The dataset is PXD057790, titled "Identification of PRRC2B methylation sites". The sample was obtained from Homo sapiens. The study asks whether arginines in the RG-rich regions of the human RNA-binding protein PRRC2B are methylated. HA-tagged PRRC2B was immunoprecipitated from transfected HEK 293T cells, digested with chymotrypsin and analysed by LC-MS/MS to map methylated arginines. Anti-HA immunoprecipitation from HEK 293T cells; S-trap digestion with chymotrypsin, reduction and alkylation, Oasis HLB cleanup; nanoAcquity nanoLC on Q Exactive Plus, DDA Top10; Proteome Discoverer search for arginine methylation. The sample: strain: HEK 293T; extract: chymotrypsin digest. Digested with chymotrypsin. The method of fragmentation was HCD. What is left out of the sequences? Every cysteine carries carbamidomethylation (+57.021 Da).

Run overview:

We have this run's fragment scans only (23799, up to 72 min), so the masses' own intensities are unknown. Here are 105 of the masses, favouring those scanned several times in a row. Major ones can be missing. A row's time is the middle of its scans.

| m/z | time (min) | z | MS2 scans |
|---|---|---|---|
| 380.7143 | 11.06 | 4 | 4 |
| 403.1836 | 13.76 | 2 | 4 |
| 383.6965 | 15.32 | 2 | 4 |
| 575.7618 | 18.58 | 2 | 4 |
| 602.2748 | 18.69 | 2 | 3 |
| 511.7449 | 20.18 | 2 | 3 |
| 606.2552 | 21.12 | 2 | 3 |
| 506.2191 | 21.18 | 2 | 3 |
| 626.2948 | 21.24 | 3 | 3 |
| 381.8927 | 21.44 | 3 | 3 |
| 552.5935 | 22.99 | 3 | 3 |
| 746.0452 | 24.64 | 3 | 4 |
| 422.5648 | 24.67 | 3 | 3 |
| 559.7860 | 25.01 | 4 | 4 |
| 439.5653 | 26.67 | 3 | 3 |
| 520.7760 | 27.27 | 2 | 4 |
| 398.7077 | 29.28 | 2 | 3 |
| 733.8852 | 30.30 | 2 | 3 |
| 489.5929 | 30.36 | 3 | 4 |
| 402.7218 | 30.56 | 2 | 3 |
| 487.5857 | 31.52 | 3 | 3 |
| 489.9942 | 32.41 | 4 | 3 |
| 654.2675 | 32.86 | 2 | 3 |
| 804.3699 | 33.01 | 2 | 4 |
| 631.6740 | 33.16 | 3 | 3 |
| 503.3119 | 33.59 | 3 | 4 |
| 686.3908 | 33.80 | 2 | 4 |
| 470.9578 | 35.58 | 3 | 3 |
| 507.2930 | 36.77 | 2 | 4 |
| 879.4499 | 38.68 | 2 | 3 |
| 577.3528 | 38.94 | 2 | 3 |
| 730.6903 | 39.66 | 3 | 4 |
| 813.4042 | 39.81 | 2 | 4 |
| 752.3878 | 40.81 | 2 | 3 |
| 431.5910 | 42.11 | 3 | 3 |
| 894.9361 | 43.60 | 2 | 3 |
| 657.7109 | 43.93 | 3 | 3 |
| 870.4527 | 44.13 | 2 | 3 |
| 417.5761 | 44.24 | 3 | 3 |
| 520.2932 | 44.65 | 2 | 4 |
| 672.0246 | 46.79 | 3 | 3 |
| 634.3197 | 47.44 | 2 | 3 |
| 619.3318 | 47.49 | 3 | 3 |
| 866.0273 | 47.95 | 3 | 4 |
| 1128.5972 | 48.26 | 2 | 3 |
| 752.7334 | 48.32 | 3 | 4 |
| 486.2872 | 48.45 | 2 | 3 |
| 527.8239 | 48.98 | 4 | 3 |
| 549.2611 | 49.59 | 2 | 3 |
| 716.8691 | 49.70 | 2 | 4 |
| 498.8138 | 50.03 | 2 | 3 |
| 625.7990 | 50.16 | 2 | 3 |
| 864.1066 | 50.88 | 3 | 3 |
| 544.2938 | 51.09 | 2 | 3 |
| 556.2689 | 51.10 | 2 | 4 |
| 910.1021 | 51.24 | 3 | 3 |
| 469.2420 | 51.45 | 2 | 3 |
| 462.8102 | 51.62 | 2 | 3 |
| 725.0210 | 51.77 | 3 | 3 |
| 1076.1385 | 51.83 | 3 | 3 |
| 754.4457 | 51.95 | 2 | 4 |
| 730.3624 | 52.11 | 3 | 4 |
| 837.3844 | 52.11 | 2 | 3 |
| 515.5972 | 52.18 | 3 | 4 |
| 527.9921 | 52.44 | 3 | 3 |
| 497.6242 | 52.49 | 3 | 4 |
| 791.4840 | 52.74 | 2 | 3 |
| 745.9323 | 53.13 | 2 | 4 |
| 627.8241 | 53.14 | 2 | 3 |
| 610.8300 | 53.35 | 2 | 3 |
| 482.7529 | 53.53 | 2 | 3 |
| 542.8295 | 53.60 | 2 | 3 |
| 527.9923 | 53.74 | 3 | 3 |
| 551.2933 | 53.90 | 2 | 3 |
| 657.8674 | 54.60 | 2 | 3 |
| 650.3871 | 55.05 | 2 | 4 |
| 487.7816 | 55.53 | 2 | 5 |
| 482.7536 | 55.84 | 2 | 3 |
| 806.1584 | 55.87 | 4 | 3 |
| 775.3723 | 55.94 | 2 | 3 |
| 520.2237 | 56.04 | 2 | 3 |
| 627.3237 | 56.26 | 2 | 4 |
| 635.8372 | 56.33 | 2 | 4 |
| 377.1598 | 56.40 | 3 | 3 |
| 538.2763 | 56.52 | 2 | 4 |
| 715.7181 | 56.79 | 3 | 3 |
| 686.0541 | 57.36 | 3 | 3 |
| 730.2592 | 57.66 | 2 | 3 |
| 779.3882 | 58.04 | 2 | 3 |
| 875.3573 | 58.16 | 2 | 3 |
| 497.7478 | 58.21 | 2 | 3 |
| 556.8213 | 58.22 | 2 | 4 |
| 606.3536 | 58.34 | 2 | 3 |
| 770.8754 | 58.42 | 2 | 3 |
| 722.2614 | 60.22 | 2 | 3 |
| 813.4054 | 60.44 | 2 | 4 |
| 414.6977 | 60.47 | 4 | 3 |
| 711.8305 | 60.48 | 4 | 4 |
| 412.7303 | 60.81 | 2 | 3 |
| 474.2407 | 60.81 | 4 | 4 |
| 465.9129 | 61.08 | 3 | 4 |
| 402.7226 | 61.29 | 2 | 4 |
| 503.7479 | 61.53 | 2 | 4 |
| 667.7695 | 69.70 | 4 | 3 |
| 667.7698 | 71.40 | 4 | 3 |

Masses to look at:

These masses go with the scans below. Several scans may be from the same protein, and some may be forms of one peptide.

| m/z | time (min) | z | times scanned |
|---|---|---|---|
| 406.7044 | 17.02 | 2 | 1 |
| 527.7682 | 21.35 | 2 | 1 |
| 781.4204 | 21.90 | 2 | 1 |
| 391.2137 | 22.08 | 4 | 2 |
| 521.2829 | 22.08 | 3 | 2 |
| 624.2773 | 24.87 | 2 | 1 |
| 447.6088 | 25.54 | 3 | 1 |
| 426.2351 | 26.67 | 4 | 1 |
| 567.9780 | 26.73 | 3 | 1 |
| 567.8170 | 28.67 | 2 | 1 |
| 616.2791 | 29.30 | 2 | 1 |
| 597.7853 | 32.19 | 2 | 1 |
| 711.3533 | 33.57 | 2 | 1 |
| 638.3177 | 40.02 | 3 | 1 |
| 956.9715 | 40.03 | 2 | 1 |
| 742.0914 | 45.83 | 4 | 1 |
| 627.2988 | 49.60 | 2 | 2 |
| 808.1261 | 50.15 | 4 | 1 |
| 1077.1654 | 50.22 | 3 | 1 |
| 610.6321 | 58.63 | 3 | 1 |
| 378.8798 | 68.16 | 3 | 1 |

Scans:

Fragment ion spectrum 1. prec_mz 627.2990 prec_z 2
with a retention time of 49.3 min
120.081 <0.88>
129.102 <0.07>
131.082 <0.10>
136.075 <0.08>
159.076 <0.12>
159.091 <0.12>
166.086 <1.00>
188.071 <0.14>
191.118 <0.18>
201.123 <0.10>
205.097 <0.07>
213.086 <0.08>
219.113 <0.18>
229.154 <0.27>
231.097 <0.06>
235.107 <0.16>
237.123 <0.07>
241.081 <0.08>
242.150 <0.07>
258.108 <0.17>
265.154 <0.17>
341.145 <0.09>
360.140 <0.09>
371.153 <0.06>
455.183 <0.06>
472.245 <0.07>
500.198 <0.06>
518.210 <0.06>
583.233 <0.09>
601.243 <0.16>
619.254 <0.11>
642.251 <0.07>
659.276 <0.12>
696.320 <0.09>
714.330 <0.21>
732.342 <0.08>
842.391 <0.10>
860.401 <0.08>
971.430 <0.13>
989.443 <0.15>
Proposed peptides:
- SATEETLQEVF 99%
What each peak is: 166.086 = y1 | 120.081 = imm. F | 714.330 = b7-H2O | 265.154 = y2 | 258.108 = int. QE | 601.243 = b6-H2O | 989.443 = b9 | 971.430 = b9-H2O | 159.076 = b2 | 619.254 = b6 | 131.082 = a2 | 842.391 = b8-H2O | 360.140 = int. TEE | 213.086 = int. TE-H2O | 732.342 = b7 | 860.401 = b8 | 242.150 = int. LQ | 500.198 = b5-H2O | 518.210 = b5 | 371.153 = b4-H2O | 231.097 = int. TE

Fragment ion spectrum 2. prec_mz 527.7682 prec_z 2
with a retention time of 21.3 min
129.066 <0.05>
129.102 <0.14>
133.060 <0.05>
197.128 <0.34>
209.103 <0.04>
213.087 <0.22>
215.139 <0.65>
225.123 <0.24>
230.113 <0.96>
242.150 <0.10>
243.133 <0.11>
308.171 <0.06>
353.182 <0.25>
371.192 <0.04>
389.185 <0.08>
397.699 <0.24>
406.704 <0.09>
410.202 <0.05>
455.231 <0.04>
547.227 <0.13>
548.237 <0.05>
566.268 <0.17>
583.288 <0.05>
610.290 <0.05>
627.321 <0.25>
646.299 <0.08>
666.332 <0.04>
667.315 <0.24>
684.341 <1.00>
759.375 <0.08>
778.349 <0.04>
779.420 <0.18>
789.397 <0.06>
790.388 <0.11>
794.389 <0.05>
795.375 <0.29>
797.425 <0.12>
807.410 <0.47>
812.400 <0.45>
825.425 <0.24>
Proposed peptides:
- ELQGPRGSPN 99%
What each peak is: 684.341 = y7 | 230.113 = y2 | 215.139 = a2 | 807.410 = b8-H2O | 812.400 = y8 | 795.375 = y8-NH3 | 353.182 = b3-H2O | 627.321 = y6 | 397.699 = y8-H2O^2 | 667.315 = y7-NH3 | 825.425 = b8 | 225.123 = b2-H2O | 213.087 = y2-NH3 | 797.425 = a8 | 243.133 = b2 | 242.150 = int. LQ | 406.704 = y8^2 | 610.290 = y6-NH3 | 794.389 = y8-H2O | 410.202 = b4-H2O | 133.060 = y1 | 371.192 = b3 | 666.332 = y7-H2O

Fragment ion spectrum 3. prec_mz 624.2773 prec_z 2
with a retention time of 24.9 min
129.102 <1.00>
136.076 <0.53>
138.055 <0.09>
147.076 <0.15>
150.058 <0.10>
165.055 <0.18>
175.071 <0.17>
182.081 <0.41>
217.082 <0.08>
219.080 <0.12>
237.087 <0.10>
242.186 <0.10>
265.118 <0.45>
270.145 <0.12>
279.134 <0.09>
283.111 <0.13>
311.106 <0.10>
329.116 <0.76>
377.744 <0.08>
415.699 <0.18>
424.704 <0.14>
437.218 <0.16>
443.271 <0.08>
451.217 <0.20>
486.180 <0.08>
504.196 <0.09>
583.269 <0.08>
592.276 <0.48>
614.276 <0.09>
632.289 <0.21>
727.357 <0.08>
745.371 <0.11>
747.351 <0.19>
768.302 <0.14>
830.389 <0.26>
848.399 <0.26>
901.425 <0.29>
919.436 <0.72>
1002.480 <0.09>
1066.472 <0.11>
Proposed peptides:
- SSLKSEDTAM(ox)Y 99%
What each peak is: 329.116 = y2 | 919.436 = b9 | 136.076 = imm. Y | 592.276 = prec-CH4SO^2 | 265.118 = y2-CH4SO | 182.081 = y1 | 901.425 = b9-H2O | 848.399 = b8 | 830.389 = b8-H2O | 451.217 = b9-H2O^2 | 747.351 = b7 | 415.699 = b8-H2O^2 | 175.071 = b2 | 147.076 = a2 | 424.704 = b8^2 | 768.302 = y7-CH4SO | 270.145 = b3-H2O | 219.080 = int. AM(ox) | 1066.472 = b10 | 311.106 = y2-H2O | 242.186 = int. LK | 1002.480 = b10-CH4SO | 217.082 = int. SE

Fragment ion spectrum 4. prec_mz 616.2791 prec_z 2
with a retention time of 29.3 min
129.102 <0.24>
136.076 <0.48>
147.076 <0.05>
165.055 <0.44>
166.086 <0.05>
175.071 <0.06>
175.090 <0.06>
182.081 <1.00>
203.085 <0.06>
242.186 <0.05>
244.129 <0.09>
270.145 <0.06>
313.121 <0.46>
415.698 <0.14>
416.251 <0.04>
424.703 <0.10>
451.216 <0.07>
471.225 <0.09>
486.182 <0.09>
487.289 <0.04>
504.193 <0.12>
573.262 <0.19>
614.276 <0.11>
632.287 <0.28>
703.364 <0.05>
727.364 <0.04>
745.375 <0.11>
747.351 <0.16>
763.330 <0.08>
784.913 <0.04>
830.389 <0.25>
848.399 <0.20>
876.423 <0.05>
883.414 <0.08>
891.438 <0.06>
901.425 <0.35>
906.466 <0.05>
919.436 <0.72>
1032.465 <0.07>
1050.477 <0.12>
Relative to scan 3, this peptide measures about 16.00 Da lighter. Recurring here: that scan's b2, b7, b8, b8^2, b9 and y1. Shifted by that mass: scan 3's b10 to 1050.477, y2 to 313.121.
Proposed peptides:
- SSLKSEDTAMY 99%
What each peak is: 182.081 = y1 | 919.436 = b9 | 136.076 = imm. Y | 313.121 = y2 | 901.425 = b9-H2O | 830.389 = b8-H2O | 848.399 = b8 | 747.351 = b7 | 415.698 = b8-H2O^2 | 1050.477 = b10 | 424.703 = b8^2 | 1032.465 = b10-H2O | 451.216 = b9-H2O^2 | 270.145 = b3-H2O | 891.438 = a9 | 175.071 = b2 | 203.085 = int. AM | 175.090 = int. AM-CO | 147.076 = a2 | 242.186 = int. LK | 416.251 = b4

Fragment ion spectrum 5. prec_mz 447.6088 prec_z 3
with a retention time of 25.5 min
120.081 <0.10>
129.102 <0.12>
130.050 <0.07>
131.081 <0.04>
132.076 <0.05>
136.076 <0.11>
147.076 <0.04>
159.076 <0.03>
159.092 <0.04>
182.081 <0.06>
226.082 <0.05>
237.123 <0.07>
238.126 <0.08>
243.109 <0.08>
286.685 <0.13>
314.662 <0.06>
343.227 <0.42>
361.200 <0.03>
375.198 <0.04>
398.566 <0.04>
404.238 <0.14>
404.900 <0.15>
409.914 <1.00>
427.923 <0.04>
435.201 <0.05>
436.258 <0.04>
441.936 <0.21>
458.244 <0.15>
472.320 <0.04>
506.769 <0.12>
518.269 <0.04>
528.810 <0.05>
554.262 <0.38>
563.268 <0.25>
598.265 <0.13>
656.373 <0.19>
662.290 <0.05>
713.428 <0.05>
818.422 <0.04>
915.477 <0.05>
Proposed peptides:
- KREIEGRAIRL 75%
What each peak is: 343.227 = y6^2 | 441.936 = prec-NH3^3 | 656.373 = b5 | 528.810 = y9^2 | 472.320 = y4

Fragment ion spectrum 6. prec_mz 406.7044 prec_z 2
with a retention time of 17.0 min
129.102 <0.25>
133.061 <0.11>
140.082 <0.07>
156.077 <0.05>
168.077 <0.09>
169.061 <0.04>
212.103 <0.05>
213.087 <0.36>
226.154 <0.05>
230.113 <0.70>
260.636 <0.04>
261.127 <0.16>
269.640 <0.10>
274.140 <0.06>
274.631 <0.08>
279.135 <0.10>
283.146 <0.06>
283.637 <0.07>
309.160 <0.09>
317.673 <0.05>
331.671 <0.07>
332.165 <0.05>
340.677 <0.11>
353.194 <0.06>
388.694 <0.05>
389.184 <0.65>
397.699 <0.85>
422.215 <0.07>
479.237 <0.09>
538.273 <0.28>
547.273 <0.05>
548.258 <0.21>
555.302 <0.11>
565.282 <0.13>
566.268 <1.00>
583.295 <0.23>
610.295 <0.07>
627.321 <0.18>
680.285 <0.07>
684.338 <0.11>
Compared with scan 2, the neutral mass is about 242.13 Da lighter. Shared peaks include scan 2's y1, y2, y6 and y7. Shifted by that mass: scan 2's b8 to 583.295 (b6 here).
Proposed peptides:
- QGPRGSPN 99%
What each peak is: 566.268 = b6-NH3 | 397.699 = prec-H2O^2 | 230.113 = y2 | 213.087 = y2-NH3 | 583.295 = b6 | 627.321 = y6 | 565.282 = b6-H2O | 340.677 = b7^2 | 555.302 = a6 | 684.338 = y7 | 133.061 = y1 | 479.237 = b5-NH3 | 168.077 = b2-H2O | 283.637 = b6-NH3^2 | 331.671 = b7-H2O^2 | 610.295 = y6-NH3 | 422.215 = b4-NH3 | 332.165 = b7-NH3^2 | 212.103 = y2-H2O | 169.061 = b2-NH3

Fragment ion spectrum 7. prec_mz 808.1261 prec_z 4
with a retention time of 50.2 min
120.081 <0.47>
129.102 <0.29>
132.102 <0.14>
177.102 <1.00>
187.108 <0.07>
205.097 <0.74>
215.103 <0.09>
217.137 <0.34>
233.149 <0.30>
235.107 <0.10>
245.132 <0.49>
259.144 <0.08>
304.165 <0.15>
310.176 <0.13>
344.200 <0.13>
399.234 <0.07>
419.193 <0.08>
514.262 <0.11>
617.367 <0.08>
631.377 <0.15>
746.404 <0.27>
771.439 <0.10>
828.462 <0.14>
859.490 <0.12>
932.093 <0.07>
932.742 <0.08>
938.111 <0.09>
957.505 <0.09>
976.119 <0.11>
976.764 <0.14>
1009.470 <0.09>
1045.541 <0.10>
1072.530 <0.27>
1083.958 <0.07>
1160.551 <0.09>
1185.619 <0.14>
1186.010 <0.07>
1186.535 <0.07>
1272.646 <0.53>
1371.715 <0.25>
Proposed peptides:
- GFVDFNSEEDAKAAKEAMEDGEIDGNKVTL 90%
What each peak is: 177.102 = a2 | 205.097 = b2 | 120.081 = imm. F | 233.149 = y2 | 746.404 = y7 | 304.165 = b3 | 631.377 = y6 | 132.102 = y1 | 859.490 = y8 | 976.119 = y27^3 | 215.103 = int. VD | 419.193 = b4 | 1186.010 = b22^2 | 187.108 = int. VD-CO | 1083.958 = b20-H2O^2 | 399.234 = int. GNKV

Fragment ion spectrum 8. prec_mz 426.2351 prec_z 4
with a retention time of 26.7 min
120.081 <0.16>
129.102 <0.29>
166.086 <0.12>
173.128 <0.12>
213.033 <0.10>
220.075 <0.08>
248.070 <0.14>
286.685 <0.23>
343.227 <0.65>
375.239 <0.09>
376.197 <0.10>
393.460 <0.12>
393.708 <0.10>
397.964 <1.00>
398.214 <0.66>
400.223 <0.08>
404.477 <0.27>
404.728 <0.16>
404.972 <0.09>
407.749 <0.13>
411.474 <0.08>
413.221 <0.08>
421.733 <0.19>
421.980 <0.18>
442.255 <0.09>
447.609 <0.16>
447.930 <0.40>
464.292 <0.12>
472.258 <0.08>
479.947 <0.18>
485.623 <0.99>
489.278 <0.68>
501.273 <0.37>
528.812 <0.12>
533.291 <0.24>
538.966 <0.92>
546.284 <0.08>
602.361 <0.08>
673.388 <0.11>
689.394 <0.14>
Proposed peptides:
- SCNKREIEGRAIRL 99%
What each peak is: 485.623 = y12^3 | 538.966 = y13^3 | 343.227 = y6^2 | 404.477 = y13^4 | 421.733 = prec-H2O^4 | 421.980 = prec-NH3^4 | 447.609 = y11^3 | 404.728 = y13^4 iso1 | 248.070 = b2 | 407.749 = y7^2 | 464.292 = y8^2 | 528.812 = y9^2 | 220.075 = a2

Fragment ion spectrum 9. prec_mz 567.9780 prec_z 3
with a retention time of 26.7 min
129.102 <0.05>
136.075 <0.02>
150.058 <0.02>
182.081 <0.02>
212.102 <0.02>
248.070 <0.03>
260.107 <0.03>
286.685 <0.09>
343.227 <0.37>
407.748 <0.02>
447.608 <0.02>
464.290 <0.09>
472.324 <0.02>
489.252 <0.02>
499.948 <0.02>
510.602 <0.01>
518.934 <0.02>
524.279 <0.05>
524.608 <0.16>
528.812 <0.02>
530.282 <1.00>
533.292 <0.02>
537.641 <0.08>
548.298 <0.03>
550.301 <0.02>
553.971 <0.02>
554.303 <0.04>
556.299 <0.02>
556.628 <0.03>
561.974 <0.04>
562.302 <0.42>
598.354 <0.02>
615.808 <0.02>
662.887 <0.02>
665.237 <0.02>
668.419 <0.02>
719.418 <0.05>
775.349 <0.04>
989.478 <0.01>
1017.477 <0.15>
Same neutral mass as scan 8, in a different charge state and at about the same time. Recurring here: that scan's b2, y6^2, y7^2, y8^2, y9^2 and y11^3.
Proposed peptides:
- SCNKREIEGRAIRL 90%
What each peak is: 562.302 = prec-NH3^3 | 343.227 = y6^2 | 1017.477 = b8 | 464.290 = y8^2 | 719.418 = y12-NH3^2 | 775.349 = b6 | 561.974 = prec-H2O^3 | 248.070 = b2 | 407.748 = y7^2 | 615.808 = b10^2 | 528.812 = y9^2 | 472.324 = y4 | 447.608 = y11^3 | 598.354 = y10-NH3^2 | 668.419 = y6-NH3 | 989.478 = a8

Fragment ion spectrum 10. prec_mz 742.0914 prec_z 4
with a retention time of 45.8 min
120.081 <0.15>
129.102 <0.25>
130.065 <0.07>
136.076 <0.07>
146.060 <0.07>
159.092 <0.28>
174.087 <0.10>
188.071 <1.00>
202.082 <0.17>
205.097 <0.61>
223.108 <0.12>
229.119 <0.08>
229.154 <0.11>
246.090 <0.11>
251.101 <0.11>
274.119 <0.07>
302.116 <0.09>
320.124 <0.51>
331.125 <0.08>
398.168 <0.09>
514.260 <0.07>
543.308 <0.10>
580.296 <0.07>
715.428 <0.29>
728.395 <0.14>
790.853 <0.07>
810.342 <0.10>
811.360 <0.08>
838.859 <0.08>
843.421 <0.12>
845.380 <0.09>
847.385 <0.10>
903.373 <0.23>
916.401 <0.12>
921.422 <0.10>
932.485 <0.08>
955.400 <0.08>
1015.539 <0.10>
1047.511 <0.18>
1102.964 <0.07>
Proposed peptides:
- NSEEDAKAAKEAMEDGEIDGNKVTLDW 99%
What each peak is: 205.097 = y1 | 320.124 = y2 | 159.092 = imm. W | 903.373 = b17^2 | 1047.511 = y9 | 202.082 = b2 | 916.401 = b9 | 174.087 = a2 | 810.342 = b15^2 | 302.116 = y2-H2O | 331.125 = b3 | 932.485 = y8 | 838.859 = b16^2 | 811.360 = b23^3 | 229.119 = int. ID | 1102.964 = b21^2

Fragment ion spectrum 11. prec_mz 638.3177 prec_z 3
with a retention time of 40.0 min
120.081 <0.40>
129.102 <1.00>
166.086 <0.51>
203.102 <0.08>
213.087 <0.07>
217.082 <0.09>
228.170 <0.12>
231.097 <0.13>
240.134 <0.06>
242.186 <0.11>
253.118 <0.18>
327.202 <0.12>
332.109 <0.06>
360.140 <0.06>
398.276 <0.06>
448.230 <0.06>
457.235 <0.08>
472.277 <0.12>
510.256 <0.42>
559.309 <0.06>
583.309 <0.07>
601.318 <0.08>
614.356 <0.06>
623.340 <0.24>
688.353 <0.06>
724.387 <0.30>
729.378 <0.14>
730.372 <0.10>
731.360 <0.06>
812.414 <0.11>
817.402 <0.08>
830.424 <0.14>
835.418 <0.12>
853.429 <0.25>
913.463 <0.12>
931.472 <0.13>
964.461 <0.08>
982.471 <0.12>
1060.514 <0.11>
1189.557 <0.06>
Proposed peptides:
- VKGLSEDTTEETLKESF 98%
What each peak is: 166.086 = y1 | 510.256 = y4 | 120.081 = imm. F | 724.387 = y6 | 853.429 = y7 | 623.340 = y5 | 253.118 = y2 | 729.378 = b7 | 830.424 = b8 | 931.472 = b9 | 231.097 = int. TE | 913.463 = b9-H2O | 982.471 = y8 | 228.170 = b2 | 835.418 = y7-H2O | 472.277 = int. ETLK | 1060.514 = b10 | 812.414 = b8-H2O | 242.186 = int. LK | 217.082 = int. SE | 457.235 = b9-H2O^2 | 203.102 = int. TT | 964.461 = y8-H2O | 213.087 = int. TE-H2O | 614.356 = b6 | 332.109 = int. SED | 360.140 = int. TEE | 398.276 = b4 | 1189.557 = b11

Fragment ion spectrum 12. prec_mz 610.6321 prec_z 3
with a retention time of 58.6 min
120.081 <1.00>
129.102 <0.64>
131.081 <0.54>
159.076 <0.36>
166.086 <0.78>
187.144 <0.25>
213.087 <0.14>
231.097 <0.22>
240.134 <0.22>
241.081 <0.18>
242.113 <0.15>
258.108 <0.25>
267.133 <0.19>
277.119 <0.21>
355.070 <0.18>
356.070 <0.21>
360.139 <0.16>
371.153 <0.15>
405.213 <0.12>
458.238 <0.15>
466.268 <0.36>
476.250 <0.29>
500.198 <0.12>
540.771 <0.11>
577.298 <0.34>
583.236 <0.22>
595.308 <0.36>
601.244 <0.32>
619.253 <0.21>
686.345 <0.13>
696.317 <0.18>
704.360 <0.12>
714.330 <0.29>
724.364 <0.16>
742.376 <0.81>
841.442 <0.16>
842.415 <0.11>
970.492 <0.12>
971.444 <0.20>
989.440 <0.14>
Against scan 1, this peptide measures about 576.29 Da heavier. Recurring here: scan 1's b2, b6, b9 and y1. Moved by the same mass: scan 1's y2 to 841.442 (y7 here).
Proposed peptides:
- SATEETLQEVFEKATF 99%
What each peak is: 120.081 = imm. F | 742.376 = y6 | 166.086 = y1 | 131.081 = a2 | 466.268 = y4 | 595.308 = y5 | 159.076 = b2 | 577.298 = y5-H2O | 601.244 = b6-H2O | 476.250 = int. FEKA | 714.330 = b7-H2O | 258.108 = int. QE | 231.097 = int. TE | 619.253 = b6 | 277.119 = int. FE | 267.133 = y2 | 724.364 = y6-H2O | 841.442 = y7 | 360.139 = int. TEE | 371.153 = b4-H2O | 242.113 = b3-H2O | 213.087 = int. TE-H2O | 989.440 = b9 | 970.492 = y8 | 405.213 = int. FEK | 500.198 = b5-H2O | 540.771 = y9-H2O^2

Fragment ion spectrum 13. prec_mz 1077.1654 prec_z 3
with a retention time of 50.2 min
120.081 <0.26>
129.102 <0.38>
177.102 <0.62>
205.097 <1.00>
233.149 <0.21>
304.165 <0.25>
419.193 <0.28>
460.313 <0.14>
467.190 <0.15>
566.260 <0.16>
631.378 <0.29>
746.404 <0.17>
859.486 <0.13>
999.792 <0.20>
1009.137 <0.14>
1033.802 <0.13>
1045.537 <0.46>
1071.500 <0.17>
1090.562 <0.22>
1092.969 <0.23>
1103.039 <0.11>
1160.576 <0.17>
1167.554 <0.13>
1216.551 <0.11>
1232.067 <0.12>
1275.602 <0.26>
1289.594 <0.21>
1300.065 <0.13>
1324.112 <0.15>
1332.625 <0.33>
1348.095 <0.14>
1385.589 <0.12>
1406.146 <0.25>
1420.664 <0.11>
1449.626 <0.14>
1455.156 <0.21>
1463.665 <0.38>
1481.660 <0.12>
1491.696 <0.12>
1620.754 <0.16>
Same neutral mass as scan 7, in a different charge state and at about the same time. Shared peaks include that scan's b2, b3, b4, y2, y6, y7 and y8.
Proposed peptides:
- GFVDFNSEEDAKAAKEAMEDGEIDGNKVTL 99%
What each peak is: 205.097 = b2 | 177.102 = a2 | 1045.537 = y10 | 1463.665 = y27^2 | 1332.625 = y25^2 | 631.378 = y6 | 419.193 = b4 | 1275.602 = y24^2 | 120.081 = imm. F | 1406.146 = y26^2 | 304.165 = b3 | 1092.969 = b20^2 | 233.149 = y2 | 1455.156 = y27-NH3^2 | 1071.500 = prec-NH3^3 | 1160.576 = y11 | 746.404 = y7 | 1620.754 = y15 | 566.260 = b5 | 1324.112 = y25-NH3^2 | 460.313 = y4 | 1009.137 = y28^3 | 1449.626 = b27^2 | 1167.554 = y22^2 | 859.486 = y8 | 1300.065 = b24^2 | 1491.696 = y14 | 1385.589 = b26^2 | 1232.067 = y23^2 | 1481.660 = b14 | 1420.664 = y13 | 1103.039 = y21^2

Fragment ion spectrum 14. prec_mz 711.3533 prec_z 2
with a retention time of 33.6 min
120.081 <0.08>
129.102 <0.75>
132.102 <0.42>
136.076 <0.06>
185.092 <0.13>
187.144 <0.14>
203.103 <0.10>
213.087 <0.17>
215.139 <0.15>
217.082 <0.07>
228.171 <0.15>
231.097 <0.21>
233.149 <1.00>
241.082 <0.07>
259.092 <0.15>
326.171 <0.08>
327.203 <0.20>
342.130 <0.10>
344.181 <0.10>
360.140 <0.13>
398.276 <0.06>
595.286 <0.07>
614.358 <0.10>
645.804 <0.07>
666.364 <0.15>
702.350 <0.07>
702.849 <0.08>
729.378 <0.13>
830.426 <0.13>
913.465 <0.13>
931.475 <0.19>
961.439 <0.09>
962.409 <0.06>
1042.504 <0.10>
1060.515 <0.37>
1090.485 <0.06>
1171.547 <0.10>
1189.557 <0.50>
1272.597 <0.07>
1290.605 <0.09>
Compared with scan 11, this peptide measures about 491.24 Da lighter. Recurring here: that scan's b2, b4, b7, b8, b9, b10 and b11. Shifted by that mass: that scan's y5 to 132.102 (y1 here), y6 to 233.149 (y2 here).
Proposed peptides:
- VKGLSEDTTEETL 99%
What each peak is: 233.149 = y2 | 1189.557 = b11 | 132.102 = y1 | 1060.515 = b10 | 231.097 = int. TE | 931.475 = b9 | 213.087 = int. TE-H2O | 215.139 = y2-H2O | 228.171 = b2 | 259.092 = int. EE | 913.465 = b9-H2O | 360.140 = int. TEE | 185.092 = int. TT-H2O | 830.426 = b8 | 729.378 = b7 | 344.181 = y3-H2O | 1042.504 = b10-H2O | 342.130 = int. TEE-H2O | 1171.547 = b11-H2O | 203.103 = int. TT | 1290.605 = b12 | 702.849 = prec-H2O^2 iso1 | 1272.597 = b12-H2O | 702.350 = prec-H2O^2 | 217.082 = int. SE | 241.082 = int. EE-H2O | 595.286 = b11^2 | 645.804 = b12^2 | 398.276 = b4

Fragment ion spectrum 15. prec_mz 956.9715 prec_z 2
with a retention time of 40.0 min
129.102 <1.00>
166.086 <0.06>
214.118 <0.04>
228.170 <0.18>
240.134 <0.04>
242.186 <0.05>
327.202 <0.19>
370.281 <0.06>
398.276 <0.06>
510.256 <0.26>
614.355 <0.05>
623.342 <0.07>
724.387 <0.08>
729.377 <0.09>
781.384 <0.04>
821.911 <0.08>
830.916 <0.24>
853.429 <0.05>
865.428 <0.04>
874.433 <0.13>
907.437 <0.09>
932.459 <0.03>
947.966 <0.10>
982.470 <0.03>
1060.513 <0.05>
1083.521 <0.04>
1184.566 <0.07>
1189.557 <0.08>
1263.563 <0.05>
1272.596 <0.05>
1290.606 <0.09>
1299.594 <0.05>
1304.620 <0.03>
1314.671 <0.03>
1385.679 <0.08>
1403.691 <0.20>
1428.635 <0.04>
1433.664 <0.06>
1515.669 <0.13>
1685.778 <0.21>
The same neutral mass as scan 11, at another charge and at about the same time. The peaks in common include that scan's b10, b11, y1, y4, y5, y6, y7 and y8.
Proposed peptides:
- VKGLSEDTTEETLKESF 99%
What each peak is: 510.256 = y4 | 830.916 = b15^2 | 1685.778 = y15 | 1403.691 = b13 | 228.170 = b2 | 1515.669 = y13 | 874.433 = b16^2 | 947.966 = prec-H2O^2 | 729.377 = b7 | 907.437 = y16^2 | 1290.606 = b12 | 821.911 = b15-H2O^2 | 1385.679 = b13-H2O | 1189.557 = b11 | 724.387 = y6 | 1184.566 = y10 | 623.342 = y5 | 370.281 = a4 | 166.086 = y1 | 398.276 = b4 | 853.429 = y7 | 1299.594 = y11 | 242.186 = int. LK | 1060.513 = b10 | 614.355 = b6 | 1272.596 = b12-H2O | 1428.635 = y12 | 1083.521 = y9 | 865.428 = b16-H2O^2 | 982.470 = y8

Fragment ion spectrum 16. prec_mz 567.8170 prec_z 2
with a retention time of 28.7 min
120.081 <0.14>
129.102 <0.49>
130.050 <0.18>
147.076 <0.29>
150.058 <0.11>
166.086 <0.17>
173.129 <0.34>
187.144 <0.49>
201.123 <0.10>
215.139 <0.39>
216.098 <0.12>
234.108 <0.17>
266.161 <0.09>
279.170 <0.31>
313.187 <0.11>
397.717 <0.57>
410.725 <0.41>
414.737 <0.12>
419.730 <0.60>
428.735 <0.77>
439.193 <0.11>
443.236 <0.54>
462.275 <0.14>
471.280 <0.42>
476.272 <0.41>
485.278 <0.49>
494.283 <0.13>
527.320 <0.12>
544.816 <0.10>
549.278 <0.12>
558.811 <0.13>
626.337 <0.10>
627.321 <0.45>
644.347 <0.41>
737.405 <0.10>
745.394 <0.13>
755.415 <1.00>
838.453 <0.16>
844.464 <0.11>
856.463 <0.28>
Proposed peptides:
- ARSQPSKTLF 99%
What each peak is: 755.415 = b7 | 428.735 = b8^2 | 419.730 = b8-H2O^2 | 443.236 = b4 | 485.278 = b9^2 | 187.144 = int. TL-CO | 627.321 = b6 | 476.272 = b9-H2O^2 | 215.139 = int. TL | 279.170 = y2 | 856.463 = b8 | 166.086 = y1 | 838.453 = b8-H2O | 120.081 = imm. F | 558.811 = prec-H2O^2 | 216.098 = int. SQ | 527.320 = int. PSKTL | 313.187 = int. PSK | 737.405 = b7-H2O

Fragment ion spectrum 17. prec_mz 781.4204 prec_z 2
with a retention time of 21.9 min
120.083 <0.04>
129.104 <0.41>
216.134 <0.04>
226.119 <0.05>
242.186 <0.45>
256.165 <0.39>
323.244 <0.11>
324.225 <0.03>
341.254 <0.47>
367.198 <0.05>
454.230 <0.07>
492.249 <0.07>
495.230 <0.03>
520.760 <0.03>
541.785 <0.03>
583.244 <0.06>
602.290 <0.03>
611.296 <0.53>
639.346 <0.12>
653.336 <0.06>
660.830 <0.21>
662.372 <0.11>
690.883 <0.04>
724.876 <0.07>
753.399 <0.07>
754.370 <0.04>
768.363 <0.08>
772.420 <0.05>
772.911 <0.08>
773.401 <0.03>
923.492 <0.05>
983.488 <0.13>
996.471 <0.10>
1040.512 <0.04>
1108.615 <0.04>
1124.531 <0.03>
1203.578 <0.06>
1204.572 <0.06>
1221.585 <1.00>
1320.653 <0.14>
Proposed peptides:
- IKVPQNQN(deam)GKSKGY 99%
What each peak is: 1221.585 = y11 | 611.296 = y11^2 | 341.254 = b3 | 242.186 = b2 | 660.830 = y12^2 | 1320.653 = y12 | 639.346 = y6 | 323.244 = b3-H2O | 662.372 = b12^2 | 996.471 = y9 | 772.911 = prec-NH3^2 | 454.230 = y4 | 724.876 = y13^2 | 583.244 = int. PQNQN(deam) | 1204.572 = y11-H2O iso1 | 1203.578 = y11-H2O | 923.492 = b8 | 367.198 = y3 | 226.119 = int. PQ | 772.420 = prec-H2O^2 | 690.883 = b13^2 | 216.134 = int. KS | 754.370 = y7 | 1108.615 = b10 | 602.290 = y11-H2O^2 | 324.225 = b3-NH3 | 1124.531 = y10

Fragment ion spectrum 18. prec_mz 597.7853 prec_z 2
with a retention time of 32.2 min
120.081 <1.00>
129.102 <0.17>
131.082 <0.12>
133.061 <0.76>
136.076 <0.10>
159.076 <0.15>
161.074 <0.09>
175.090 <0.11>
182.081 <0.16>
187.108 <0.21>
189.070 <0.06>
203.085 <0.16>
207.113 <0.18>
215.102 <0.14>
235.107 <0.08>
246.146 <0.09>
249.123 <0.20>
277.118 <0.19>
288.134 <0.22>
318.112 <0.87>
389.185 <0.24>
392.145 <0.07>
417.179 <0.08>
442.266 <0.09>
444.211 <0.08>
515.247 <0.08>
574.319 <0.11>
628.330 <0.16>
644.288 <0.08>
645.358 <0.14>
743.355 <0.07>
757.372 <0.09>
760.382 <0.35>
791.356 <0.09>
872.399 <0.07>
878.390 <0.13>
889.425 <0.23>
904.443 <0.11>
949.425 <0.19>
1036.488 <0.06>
Proposed peptides:
- ASFEDAKEALN 99%
What each peak is: 120.081 = imm. F | 133.061 = y1 | 760.382 = y7 | 889.425 = y8 | 288.134 = b3-H2O | 249.123 = int. FE-CO | 949.425 = b9 | 277.118 = int. FE | 207.113 = int. SF-CO | 628.330 = y6-NH3 | 159.076 = b2 | 645.358 = y6 | 878.390 = b8 | 131.082 = a2 | 574.319 = y5 | 246.146 = y2 | 442.266 = int. KEAL | 417.179 = b4-H2O | 444.211 = int. EDAK | 235.107 = int. SF | 392.145 = int. FED | 872.399 = y8-NH3 | 743.355 = y7-NH3 | 1036.488 = y9

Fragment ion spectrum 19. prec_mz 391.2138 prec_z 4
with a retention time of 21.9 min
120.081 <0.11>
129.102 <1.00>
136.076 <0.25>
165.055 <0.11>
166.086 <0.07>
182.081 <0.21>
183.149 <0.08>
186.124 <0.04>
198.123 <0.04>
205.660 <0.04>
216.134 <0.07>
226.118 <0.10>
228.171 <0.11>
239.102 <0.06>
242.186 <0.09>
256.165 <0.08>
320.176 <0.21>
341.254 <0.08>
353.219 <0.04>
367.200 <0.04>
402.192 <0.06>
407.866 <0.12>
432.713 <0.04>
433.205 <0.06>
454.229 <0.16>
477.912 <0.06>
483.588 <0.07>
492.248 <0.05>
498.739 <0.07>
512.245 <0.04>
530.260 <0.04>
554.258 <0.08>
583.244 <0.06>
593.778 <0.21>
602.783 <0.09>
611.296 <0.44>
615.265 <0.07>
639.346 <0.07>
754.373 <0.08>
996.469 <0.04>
The same neutral mass as scan 17, at another charge and at about the same time. The peaks in common include scan 17's b2, b3, y3, y4, y6, y7, y9 and y11^2.
Proposed peptides:
- IKVPQNQN(deam)GKSKGY 98%
What each peak is: 611.296 = y11^2 | 136.076 = imm. Y | 182.081 = y1 | 320.176 = y6^2 | 454.229 = y4 | 407.866 = y11^3 | 228.171 = int. KV | 226.118 = int. PQ | 602.783 = y11-NH3^2 | 242.186 = b2 | 554.258 = y10-NH3^2 | 341.254 = b3 | 754.373 = y7 | 216.134 = int. KS | 483.588 = y13^3 | 498.739 = y9^2 | 639.346 = y6 | 239.102 = y2 | 583.244 = int. PQNQN(deam) | 433.205 = y8-NH3^2 | 996.469 = y9 | 198.123 = int. PQ-CO | 432.713 = y8-H2O^2 | 367.200 = y3 | 186.124 = int. GK

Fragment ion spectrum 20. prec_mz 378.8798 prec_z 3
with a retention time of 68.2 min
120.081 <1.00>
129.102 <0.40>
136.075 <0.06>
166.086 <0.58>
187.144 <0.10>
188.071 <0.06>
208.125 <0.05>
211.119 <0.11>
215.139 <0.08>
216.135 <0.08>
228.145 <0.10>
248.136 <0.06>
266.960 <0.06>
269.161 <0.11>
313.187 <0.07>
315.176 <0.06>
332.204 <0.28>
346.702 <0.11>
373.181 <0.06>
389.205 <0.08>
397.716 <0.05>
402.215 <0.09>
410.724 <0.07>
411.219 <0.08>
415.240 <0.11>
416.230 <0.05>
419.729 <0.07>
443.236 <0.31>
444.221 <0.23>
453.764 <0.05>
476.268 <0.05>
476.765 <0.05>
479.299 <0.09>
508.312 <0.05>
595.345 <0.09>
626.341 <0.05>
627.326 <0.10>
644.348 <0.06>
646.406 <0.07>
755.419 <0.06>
The same neutral mass as scan 16, at another charge, but 39 min later. Shared peaks include scan 16's b4, b6, b7 and y1.
Proposed peptides:
- ARSQPSKTLF 99%
What each peak is: 120.081 = imm. F | 166.086 = y1 | 443.236 = b4 | 211.119 = b2-NH3 | 415.240 = a4 | 346.702 = y6^2 | 187.144 = int. TL-CO | 627.326 = b6 | 228.145 = b2 | 595.345 = y5 | 402.215 = y7-NH3^2 | 216.135 = int. SK | 215.139 = int. TL | 419.729 = b8-H2O^2 | 313.187 = int. PSK | 755.419 = b7 | 315.176 = b3 | 476.765 = b9-NH3^2 | 476.268 = b9-H2O^2 | 508.312 = y4

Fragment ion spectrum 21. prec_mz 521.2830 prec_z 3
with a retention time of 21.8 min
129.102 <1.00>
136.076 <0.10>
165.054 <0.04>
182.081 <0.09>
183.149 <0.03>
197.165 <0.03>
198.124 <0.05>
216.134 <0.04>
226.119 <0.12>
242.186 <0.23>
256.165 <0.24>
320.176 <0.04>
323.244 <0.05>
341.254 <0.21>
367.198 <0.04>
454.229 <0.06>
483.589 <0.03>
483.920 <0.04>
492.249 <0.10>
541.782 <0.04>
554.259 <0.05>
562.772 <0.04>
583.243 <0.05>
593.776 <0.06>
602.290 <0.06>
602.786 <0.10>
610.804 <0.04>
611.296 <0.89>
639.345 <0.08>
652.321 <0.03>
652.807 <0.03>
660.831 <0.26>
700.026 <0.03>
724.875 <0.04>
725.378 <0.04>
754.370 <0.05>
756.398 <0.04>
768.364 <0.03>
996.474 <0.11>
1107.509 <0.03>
The same neutral mass as scan 17, in a different charge state and at about the same time. Recurring here: scan 17's y3, y4, y6, y7, y9, y11^2, y12^2 and y13^2.
Proposed peptides:
- IKVPQNQN(deam)GKSKGY 99%
What each peak is: 611.296 = y11^2 | 660.831 = y12^2 | 242.186 = b2 | 341.254 = b3 | 226.119 = int. PQ | 996.474 = y9 | 602.786 = y11-NH3^2 | 136.076 = imm. Y | 182.081 = y1 | 639.345 = y6 | 454.229 = y4 | 602.290 = y11-H2O^2 | 554.259 = y10-NH3^2 | 754.370 = y7 | 583.243 = int. PQNQN(deam) | 198.124 = int. PQ-CO | 323.244 = b3-H2O | 320.176 = y6^2 | 216.134 = int. KS | 562.772 = y10^2 | 725.378 = y13^2 iso1 | 724.875 = y13^2 | 483.920 = y13^3 iso1 | 367.198 = y3 | 652.321 = y12-NH3^2 | 483.589 = y13^3 | 1107.509 = y10-NH3

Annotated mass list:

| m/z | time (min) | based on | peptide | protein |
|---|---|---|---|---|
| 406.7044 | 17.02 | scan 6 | QGPRGSPN | NCL |
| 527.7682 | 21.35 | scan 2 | ELQGPRGSPN | NCL |
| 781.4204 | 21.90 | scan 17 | IKVPQNQN(deam)GKSKGY | NCL |
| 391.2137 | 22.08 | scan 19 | IKVPQNQN(deam)GKSKGY | NCL |
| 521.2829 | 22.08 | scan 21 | IKVPQNQN(deam)GKSKGY | NCL |
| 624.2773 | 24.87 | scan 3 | SSLKSEDTAM(ox)Y | - |
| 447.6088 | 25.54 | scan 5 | KREIEGRAIRL (uncertain) | NCL, if the peptide is right |
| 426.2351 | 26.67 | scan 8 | SCNKREIEGRAIRL | NCL |
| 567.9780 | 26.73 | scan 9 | SCNKREIEGRAIRL | NCL |
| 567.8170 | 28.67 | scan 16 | ARSQPSKTLF | NCL |
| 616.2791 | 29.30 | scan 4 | SSLKSEDTAMY | - |
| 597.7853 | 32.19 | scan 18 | ASFEDAKEALN | NCL |
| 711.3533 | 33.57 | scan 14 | VKGLSEDTTEETL | NCL |
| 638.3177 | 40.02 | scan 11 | VKGLSEDTTEETLKESF | NCL |
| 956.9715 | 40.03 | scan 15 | VKGLSEDTTEETLKESF | NCL |
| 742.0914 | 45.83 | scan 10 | NSEEDAKAAKEAMEDGEIDGNKVTLDW | NCL |
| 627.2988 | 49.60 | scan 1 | SATEETLQEVF | NCL |
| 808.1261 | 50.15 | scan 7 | GFVDFNSEEDAKAAKEAMEDGEIDGNKVTL | NCL |
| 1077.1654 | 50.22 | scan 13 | GFVDFNSEEDAKAAKEAMEDGEIDGNKVTL | NCL |
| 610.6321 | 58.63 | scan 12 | SATEETLQEVFEKATF | NCL |
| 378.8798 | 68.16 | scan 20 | ARSQPSKTLF | NCL |

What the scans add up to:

- Scans 1, 2, 6, 7, 8, 9, 10, 11, 12, 13, 14, 15, 16, 17, 18, 19, 20 and 21: 12 peptides of Nucleolin (NCL, P19338). These scans cover residues 496-525, 531-592 and 613-644 of its 710 residues. Scan 5 may belong here too.